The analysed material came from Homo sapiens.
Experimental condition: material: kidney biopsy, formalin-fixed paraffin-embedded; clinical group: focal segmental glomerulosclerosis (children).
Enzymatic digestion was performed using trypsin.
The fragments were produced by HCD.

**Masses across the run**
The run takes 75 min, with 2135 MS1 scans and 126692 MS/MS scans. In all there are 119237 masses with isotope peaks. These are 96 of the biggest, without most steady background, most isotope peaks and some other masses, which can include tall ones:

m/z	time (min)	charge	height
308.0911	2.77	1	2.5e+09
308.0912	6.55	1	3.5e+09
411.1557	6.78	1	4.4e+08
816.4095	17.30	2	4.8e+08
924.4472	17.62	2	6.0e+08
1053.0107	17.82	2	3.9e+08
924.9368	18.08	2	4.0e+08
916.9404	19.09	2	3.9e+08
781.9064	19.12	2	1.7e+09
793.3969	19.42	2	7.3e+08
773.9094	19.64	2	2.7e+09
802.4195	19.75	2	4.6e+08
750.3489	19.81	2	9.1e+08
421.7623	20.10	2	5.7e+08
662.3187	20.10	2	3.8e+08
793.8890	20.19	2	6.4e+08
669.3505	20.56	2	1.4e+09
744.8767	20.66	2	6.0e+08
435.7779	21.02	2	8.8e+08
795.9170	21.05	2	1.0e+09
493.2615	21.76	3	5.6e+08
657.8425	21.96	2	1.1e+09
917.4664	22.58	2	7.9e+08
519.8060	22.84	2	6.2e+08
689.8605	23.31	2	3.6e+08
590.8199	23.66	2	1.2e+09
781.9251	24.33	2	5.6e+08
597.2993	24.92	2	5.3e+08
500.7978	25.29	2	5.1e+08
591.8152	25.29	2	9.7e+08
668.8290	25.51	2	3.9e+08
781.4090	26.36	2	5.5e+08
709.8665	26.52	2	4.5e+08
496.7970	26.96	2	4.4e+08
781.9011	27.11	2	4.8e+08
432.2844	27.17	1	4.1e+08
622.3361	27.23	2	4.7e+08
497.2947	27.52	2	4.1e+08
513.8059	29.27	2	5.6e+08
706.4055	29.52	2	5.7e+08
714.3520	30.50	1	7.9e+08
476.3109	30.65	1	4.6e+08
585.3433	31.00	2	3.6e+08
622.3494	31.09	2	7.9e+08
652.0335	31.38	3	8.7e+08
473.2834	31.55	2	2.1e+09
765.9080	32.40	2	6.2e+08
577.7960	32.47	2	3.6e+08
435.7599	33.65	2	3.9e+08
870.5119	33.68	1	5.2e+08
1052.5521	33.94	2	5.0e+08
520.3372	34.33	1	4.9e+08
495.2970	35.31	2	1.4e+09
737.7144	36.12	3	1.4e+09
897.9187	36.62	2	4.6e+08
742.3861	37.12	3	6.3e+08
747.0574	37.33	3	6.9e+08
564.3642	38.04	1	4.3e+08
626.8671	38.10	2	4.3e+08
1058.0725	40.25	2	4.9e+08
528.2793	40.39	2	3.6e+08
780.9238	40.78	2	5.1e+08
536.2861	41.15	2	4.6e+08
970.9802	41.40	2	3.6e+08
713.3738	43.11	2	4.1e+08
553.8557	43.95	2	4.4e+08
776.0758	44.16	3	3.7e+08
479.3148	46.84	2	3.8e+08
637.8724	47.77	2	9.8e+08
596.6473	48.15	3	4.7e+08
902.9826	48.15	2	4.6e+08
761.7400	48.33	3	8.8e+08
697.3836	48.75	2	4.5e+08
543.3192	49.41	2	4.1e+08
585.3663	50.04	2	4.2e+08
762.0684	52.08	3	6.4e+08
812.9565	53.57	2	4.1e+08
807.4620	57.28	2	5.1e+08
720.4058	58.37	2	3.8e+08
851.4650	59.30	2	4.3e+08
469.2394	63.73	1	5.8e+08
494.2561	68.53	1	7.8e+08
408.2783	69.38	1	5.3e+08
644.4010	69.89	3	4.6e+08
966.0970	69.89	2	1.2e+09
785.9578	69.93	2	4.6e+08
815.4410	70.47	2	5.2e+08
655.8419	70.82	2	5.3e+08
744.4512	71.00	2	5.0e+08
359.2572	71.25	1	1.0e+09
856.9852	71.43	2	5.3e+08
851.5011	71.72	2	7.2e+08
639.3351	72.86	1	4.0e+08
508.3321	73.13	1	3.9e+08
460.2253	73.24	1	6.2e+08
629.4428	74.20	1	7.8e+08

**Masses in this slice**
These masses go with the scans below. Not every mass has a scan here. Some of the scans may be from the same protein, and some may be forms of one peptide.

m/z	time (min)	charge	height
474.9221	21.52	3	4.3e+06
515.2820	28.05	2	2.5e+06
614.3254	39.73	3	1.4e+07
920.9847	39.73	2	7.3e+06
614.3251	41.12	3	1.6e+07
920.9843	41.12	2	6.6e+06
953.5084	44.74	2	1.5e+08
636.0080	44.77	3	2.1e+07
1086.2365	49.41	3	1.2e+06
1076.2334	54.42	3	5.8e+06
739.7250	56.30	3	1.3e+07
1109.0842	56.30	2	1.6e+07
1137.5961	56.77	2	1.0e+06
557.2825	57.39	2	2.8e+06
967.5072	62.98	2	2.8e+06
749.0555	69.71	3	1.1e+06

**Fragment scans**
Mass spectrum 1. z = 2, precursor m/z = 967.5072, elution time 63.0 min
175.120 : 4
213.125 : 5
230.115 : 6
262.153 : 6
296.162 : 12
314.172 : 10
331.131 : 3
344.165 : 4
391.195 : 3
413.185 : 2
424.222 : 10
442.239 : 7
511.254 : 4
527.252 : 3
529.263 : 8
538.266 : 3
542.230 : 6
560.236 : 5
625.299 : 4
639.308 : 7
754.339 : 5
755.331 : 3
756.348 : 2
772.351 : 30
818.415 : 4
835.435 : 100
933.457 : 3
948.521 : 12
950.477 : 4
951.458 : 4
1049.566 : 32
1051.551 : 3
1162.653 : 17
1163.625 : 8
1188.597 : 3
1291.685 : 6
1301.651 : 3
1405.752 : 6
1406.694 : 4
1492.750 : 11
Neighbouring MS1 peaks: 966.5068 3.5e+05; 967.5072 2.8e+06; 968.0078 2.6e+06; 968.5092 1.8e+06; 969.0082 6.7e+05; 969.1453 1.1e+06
Suggested sequence: (fo)-LATQSNEITIPVTFESR
Certainty: fairly confident, 85%
From: Heat shock protein beta-1 (HSPB1, P04792)
Fragment assignments:
175.120  y1+
213.125  b2+
230.115  internal TQ
262.153  y2+
296.162  b3-H2O+
314.172  b3+
391.195  y3+
424.222  b4-H2O+
442.239  b4+
511.254  b5-H2O+
529.263  b5+
538.266  y4+
625.299  b6-H2O+
639.308  y5+
754.339  b7-H2O+
755.331  b7-NH3+
772.351  b7+
818.415  y7-NH3+
835.435  y7+
948.521  y8+
1049.566  y9+
1162.653  y10+
1291.685  y11+
1405.752  y12+
1492.750  y13+

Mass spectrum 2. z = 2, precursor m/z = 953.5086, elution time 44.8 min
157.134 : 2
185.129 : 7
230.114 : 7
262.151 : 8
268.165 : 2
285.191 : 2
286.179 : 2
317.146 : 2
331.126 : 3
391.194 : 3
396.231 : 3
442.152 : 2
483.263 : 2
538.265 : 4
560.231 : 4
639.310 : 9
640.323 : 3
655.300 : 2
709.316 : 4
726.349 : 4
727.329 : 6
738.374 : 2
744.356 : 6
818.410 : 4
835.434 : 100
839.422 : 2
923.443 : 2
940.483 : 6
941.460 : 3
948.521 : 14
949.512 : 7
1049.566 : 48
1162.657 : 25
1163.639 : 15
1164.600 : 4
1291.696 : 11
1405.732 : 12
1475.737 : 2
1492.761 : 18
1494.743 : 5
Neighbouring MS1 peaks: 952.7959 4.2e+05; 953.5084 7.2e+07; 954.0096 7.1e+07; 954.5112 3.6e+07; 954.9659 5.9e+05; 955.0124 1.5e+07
Against scan 1, this peptide measures about 28.00 Da lighter. Shared peaks include scan 1's y5+, y7+, y8+, y9+, y10+, y11+, y12+ and y13+. Shifted by that mass: that scan's b2+ to 185.129, b3+ to 286.179, b7+ to 744.356.
Suggested sequence: LATQSNEITIPVTFESR
Certainty: confident, 99%
From: Heat shock protein beta-1 (HSPB1, P04792)
Fragment assignments:
157.134  a2+
185.129  b2+
230.114  internal TQ
262.151  y2+
268.165  b3-H2O+
286.179  b3+
317.146  internal TQS
331.126  internal SNE
391.194  y3+
396.231  b4-H2O+
483.263  b5-H2O+
538.265  y4+
639.310  y5+
726.349  b7-H2O+
727.329  b7-NH3+
738.374  y6+
744.356  b7+
818.410  y7-NH3+
835.434  y7+
839.422  b8-H2O+
940.483  b9-H2O+
941.460  b9-NH3+
948.521  y8+
1049.566  y9+
1162.657  y10+
1291.696  y11+
1405.732  y12+
1475.737  y13-NH3+
1492.761  y13+

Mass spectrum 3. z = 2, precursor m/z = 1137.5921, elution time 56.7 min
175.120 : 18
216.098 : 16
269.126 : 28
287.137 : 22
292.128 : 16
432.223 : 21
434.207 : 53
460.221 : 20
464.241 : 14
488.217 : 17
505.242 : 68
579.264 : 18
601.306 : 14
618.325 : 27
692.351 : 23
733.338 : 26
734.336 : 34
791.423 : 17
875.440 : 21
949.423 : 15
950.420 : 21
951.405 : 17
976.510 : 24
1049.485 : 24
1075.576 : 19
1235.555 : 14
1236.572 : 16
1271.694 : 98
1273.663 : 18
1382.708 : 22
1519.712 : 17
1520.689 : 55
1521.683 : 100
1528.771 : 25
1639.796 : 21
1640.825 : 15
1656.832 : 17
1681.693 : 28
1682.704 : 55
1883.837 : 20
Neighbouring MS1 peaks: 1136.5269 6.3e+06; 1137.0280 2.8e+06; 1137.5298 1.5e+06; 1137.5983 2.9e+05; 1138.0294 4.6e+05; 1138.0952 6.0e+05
Suggested sequence: (cam)-ASAFALQEQPVVNAVIDDTTK
Certainty: leaning, 70%
From: Dihydrolipoyllysine-residue succinyltransferase component of 2-oxoglutarate dehydrogenase complex, mitochondrial (DLST, P36957), if the peptide is right
Fragment assignments:
216.098  b2+
269.126  b3-H2O+
287.137  b3+
434.207  b4+
464.241  y4+
505.242  b5+
579.264  y5+
618.325  b6+
692.351  y6+
791.423  y7+
875.440  b8+
976.510  y9+
1075.576  y10+
1271.694  y12+
1382.708  y13-NH3+
1528.771  y14+
1639.796  y15-NH3+
1656.832  y15+

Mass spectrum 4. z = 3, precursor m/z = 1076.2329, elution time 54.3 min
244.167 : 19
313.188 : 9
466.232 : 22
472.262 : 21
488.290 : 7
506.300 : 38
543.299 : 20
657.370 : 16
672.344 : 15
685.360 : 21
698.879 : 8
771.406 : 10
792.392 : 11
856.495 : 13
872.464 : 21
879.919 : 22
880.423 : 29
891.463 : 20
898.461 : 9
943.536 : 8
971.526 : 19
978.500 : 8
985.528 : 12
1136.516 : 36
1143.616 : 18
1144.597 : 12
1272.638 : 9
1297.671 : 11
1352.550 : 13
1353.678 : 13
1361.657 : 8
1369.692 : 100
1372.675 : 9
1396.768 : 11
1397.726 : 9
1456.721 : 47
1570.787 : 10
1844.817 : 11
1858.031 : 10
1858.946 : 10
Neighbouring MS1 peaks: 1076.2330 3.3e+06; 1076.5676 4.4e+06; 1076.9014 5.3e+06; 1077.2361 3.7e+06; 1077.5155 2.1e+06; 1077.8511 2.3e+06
Suggested sequence: KYTLPPGVDPTQVSSSLSPEGTLTVEAPMPK
Certainty: confident, 99%
From: Heat shock protein beta-1 (HSPB1, P04792)
Fragment assignments:
244.167  y2+
466.232  internal PPGVD
472.262  y4+
488.290  b4-H2O+
506.300  b4+
543.299  y5+
672.344  y6+
685.360  y13++
698.879  b13++
771.406  y7+
856.495  b8+
872.464  y8+
943.536  a9+
971.526  b9+
985.528  y9+
1143.616  y11+
1272.638  y12+
1297.671  b12+
1369.692  y13+
1396.768  b13+
1456.721  y14+
1570.787  b15+

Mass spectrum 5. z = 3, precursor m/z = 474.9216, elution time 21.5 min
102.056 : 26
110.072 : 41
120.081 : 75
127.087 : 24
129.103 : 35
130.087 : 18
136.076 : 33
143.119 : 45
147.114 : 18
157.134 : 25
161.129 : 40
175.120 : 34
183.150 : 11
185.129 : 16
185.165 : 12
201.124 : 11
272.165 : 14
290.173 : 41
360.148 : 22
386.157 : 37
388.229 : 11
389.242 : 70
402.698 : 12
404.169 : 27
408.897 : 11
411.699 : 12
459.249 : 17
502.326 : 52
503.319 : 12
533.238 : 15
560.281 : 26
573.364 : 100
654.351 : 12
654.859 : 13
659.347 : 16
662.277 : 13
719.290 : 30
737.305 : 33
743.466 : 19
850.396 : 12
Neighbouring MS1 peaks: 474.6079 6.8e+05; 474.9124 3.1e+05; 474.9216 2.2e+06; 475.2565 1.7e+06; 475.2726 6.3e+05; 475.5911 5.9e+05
Suggested sequence: EHHFEGIALVE(me)K
Certainty: leaning, 80%
Could also be: EHHFEGIALVEK(me) (doubtful, 10%)
From: Aldo-keto reductase family 7 member A3 (AKR7A3, O95154) (or a close relative)
Fragment assignments, assuming the first:
102.056  a1+
110.072  imm H
120.081  imm F
129.103  y1-H2O+
130.087  y1-NH3+
147.114  y1+
157.134  internal IA-CO
185.129  internal IA
272.165  y2-H2O+
290.173  y2+
360.148  b6-H2O++
386.157  b3-H2O+
389.242  y3+
404.169  b3+
502.326  y4+
573.364  y5+
662.277  b5-H2O+
719.290  b6-H2O+
737.305  b6+
743.466  y7+
850.396  b7+

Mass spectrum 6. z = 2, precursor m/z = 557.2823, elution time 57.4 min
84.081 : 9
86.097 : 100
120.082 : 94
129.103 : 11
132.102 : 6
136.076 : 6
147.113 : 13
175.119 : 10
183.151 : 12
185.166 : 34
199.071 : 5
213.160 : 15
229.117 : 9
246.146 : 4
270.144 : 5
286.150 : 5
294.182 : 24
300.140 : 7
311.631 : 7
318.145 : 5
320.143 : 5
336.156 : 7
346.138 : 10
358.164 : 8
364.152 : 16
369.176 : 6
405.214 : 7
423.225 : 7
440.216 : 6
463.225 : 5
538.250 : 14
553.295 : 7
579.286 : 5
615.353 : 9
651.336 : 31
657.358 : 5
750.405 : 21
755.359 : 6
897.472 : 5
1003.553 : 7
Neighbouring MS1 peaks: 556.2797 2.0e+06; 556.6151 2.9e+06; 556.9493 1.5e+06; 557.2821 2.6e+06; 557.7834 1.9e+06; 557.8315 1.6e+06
Suggested sequence: (fo)-STFVLDEFK
Certainty: fairly confident, 90%
From: Elongation factor 1-gamma (EEF1G, P26641)
Fragment assignments:
84.081  imm K-NH3
86.097  imm L/I
120.082  imm F
129.103  y1-H2O+
147.113  y1+
185.166  internal VL-CO
199.071  b2-H2O+
213.160  internal VL
229.117  internal LD
294.182  y2+
336.156  a3+
346.138  b3-H2O+
358.164  internal LDE
364.152  b3+
405.214  y3-H2O+
423.225  y3+
463.225  b4+
538.250  y4+
651.336  y5+
750.405  y6+
897.472  y7+

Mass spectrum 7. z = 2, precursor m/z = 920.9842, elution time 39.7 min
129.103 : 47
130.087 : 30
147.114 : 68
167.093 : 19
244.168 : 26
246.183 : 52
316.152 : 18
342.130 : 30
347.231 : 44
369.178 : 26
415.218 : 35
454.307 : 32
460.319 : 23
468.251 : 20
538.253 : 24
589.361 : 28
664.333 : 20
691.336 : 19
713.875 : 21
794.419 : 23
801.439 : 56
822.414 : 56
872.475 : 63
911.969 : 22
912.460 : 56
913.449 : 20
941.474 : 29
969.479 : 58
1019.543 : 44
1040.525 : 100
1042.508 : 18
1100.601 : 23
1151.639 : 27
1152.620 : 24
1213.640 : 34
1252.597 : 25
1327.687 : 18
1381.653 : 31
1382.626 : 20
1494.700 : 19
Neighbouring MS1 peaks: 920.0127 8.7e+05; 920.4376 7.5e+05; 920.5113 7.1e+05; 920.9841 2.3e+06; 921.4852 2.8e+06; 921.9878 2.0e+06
Suggested sequence: VSLDVNH(cam)FAPDELTVK
Certainty: fairly confident, 90%
From: Heat shock protein beta-1 (HSPB1, P04792)
Fragment assignments:
129.103  y1-H2O+
130.087  y1-NH3+
147.114  y1+
246.183  y2+
316.152  internal SLD
342.130  internal PDE
347.231  y3+
415.218  b4+
460.319  y4+
589.361  y5+
664.333  y11++
691.336  b12++
713.875  y12++
794.419  a7+
801.439  y7+
822.414  b7+
872.475  y8+
911.969  parent-H2O++
912.460  parent-NH3++
969.479  b8+
1019.543  y9+
1040.525  b9+
1213.640  y10+
1252.597  b11+
1327.687  y11+
1381.653  b12+
1494.700  b13+

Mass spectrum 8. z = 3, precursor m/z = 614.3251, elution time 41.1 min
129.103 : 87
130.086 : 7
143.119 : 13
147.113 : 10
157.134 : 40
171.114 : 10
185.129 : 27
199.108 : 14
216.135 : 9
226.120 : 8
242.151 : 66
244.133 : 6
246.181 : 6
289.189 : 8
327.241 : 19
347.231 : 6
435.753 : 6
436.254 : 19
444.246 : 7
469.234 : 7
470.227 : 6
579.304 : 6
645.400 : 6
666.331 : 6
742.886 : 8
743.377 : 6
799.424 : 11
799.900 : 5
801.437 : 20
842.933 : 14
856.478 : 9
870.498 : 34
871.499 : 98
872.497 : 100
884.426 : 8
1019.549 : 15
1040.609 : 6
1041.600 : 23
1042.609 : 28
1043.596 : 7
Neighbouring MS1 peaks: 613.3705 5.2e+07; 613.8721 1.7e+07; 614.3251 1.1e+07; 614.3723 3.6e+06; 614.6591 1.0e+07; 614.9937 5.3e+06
Same neutral mass as scan 7, in a different charge state. A modification may sit on another residue here, which would move the fragments between the two sites. The peaks in common include scan 7's y1+, y2+, y3+, y7+ and y9+.
Suggested sequence: (cam)-VSLDVNHFAPDELTVK
Certainty: fairly confident, 90%
From: Heat shock protein beta-1 (HSPB1, P04792)
Fragment assignments:
129.103  a1+
130.086  y1-NH3+
147.113  y1+
216.135  a2+
226.120  b2-H2O+
244.133  b2+
246.181  y2+
347.231  y3+
742.886  y13++
799.424  y14++
801.437  y7+
842.933  y15++
1019.549  y9+

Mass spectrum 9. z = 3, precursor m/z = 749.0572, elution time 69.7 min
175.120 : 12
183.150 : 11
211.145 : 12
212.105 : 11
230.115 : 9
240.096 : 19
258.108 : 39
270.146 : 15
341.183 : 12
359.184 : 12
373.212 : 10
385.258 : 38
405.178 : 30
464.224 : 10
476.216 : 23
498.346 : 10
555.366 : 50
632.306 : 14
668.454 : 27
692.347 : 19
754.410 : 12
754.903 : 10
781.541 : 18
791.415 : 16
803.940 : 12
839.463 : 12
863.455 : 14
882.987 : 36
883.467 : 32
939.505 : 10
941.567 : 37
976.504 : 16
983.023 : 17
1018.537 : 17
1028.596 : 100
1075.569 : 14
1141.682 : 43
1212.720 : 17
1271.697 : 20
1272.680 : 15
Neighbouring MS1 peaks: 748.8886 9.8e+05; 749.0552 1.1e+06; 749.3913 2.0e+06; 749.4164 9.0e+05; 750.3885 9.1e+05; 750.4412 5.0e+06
Suggested sequence: (fo)-ASAFALQEQPVVNAVIDDTTK
Certainty: doubtful, 35%
From: Dihydrolipoyllysine-residue succinyltransferase component of 2-oxoglutarate dehydrogenase complex, mitochondrial (DLST, P36957), if the peptide is right
Fragment assignments:
230.115  a3+
240.096  b3-H2O+
258.108  b3+
405.178  b4+
476.216  b5+
692.347  y6+
791.415  y7+
976.504  y9+
1075.569  y10+
1271.697  y12+

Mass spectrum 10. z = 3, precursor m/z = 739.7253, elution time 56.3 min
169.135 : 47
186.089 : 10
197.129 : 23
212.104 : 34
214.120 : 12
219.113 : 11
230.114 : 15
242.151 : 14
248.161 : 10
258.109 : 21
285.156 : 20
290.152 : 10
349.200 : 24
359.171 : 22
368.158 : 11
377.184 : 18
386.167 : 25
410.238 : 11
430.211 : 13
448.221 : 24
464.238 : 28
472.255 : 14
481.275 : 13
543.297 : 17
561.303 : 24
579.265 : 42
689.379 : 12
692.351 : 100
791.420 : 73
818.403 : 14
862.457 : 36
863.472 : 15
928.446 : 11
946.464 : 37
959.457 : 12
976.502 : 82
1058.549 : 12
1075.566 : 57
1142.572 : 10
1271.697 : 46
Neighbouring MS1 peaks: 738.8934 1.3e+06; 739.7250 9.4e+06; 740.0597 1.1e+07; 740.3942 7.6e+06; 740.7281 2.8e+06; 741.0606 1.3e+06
Suggested sequence: ASAFALQEQPVVNAVIDDTTK
Certainty: confident, 99%
From: Dihydrolipoyllysine-residue succinyltransferase component of 2-oxoglutarate dehydrogenase complex, mitochondrial (DLST, P36957)
Fragment assignments:
169.135  internal PV-CO
186.089  internal NA
197.129  internal PV
212.104  b3-H2O+
214.120  internal VN
219.113  internal AF
230.114  b3+
242.151  internal LQ
248.161  y2+
258.109  internal QE
285.156  internal VNA
290.152  internal AFA
359.171  b4-H2O+
368.158  internal QEQ-H2O
377.184  b4+
386.167  internal QEQ
430.211  b5-H2O+
448.221  b5+
464.238  y4+
543.297  b6-H2O+
561.303  b6+
579.265  y5+
692.351  y6+
791.420  y7+
818.403  b8+
862.457  y8+
928.446  b9-H2O+
946.464  b9+
976.502  y9+
1058.549  y10-NH3+
1075.566  y10+
1271.697  y12+

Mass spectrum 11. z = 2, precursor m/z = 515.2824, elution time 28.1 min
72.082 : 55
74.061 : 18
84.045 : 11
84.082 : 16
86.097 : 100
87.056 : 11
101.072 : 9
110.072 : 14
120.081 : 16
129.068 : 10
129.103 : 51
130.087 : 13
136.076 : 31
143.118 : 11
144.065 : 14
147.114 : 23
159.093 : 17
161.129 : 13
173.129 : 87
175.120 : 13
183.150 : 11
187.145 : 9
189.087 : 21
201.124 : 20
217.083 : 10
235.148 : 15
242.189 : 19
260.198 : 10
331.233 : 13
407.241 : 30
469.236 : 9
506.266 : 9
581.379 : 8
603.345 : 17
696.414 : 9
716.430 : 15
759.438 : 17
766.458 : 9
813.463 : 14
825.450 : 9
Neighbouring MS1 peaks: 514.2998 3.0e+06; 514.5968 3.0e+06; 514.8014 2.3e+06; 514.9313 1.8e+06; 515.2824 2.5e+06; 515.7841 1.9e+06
Suggested sequence: DTPLEEVVK
Certainty: confident, 99%
From: Chloride channel protein ClC-Ka (CLCNKA, P51800)
Fragment assignments:
72.082  imm V
74.061  imm T
84.045  imm E-H2O
84.082  imm K-NH3
86.097  imm L/I
129.103  y1-H2O+
130.087  y1-NH3+
147.114  y1+
189.087  a2+
217.083  b2+
407.241  y7++
506.266  parent-H2O++
603.345  y5+
716.430  y6+
813.463  y7+

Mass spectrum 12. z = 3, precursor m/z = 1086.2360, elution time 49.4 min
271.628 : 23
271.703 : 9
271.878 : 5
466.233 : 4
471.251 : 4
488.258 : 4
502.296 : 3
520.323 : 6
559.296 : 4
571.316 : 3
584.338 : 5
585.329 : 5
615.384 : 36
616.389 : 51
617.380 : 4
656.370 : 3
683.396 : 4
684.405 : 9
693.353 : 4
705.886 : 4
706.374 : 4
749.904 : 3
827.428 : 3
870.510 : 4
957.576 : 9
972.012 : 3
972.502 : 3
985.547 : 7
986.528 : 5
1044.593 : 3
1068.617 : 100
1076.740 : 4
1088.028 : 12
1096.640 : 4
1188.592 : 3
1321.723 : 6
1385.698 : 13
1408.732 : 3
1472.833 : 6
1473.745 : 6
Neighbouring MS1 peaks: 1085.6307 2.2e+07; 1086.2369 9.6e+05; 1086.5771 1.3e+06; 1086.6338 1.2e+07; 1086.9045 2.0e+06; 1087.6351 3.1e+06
Suggested sequence: K(me)YTLPPGVDPTQVSSSLSPEGTLTVEAPM(ox)PK
Certainty: doubtful, 25%
Could also be: K(me)YTLPPGVDPTQVSSSLSPEGTLTVEAP(ox)MPK (doubtful, 5%); K(me)YTLPPGVDPTQVSSSLSPEGTLTVEAPMP(ox)K (doubtful, 5%)
From: Heat shock protein beta-1 (HSPB1, P04792), if the peptide is right
Fragment assignments, assuming the first:
488.258  y4+
502.296  b4-H2O+
520.323  b4+
559.296  y5+
693.353  y13++
705.886  b13++
827.428  b16-H2O++
870.510  b8+
985.547  b9+
1088.028  y21++
1385.698  y13+
1408.732  y14-CH4SO+

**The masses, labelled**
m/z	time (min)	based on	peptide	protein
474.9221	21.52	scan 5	EHHFEGIALVE(me)K (site uncertain)	AKR7A3 (or a close relative)
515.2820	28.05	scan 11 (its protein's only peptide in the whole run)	DTPLEEVVK	CLCNKA (rests on one peptide)
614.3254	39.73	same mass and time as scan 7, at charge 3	VSLDVNH(cam)FAPDELTVK	HSPB1
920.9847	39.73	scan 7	VSLDVNH(cam)FAPDELTVK	HSPB1
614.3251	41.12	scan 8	(cam)-VSLDVNHFAPDELTVK	HSPB1
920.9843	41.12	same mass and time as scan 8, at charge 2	(cam)-VSLDVNHFAPDELTVK	HSPB1
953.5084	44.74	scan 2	LATQSNEITIPVTFESR	HSPB1
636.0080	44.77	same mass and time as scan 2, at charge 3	LATQSNEITIPVTFESR	HSPB1
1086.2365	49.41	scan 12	K(me)YTLPPGVDPTQVSSSLSPEGTLTVEAPM(ox)PK (only a guess)	HSPB1, if the peptide is right
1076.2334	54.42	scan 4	KYTLPPGVDPTQVSSSLSPEGTLTVEAPMPK	HSPB1
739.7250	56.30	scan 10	ASAFALQEQPVVNAVIDDTTK	DLST
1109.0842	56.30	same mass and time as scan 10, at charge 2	ASAFALQEQPVVNAVIDDTTK	DLST
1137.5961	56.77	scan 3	(cam)-ASAFALQEQPVVNAVIDDTTK (uncertain)	DLST, if the peptide is right
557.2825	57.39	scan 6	(fo)-STFVLDEFK	EEF1G
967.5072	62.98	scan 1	(fo)-LATQSNEITIPVTFESR	HSPB1
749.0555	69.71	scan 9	(fo)-ASAFALQEQPVVNAVIDDTTK (only a guess)	DLST, if the peptide is right

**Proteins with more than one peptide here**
- Scans 1, 2, 4, 7 and 8: 3 peptides of Heat shock protein beta-1 (HSPB1, P04792). These scans cover residues 97-112 and 141-188 of its 205 residues. Scan 12 may belong here too.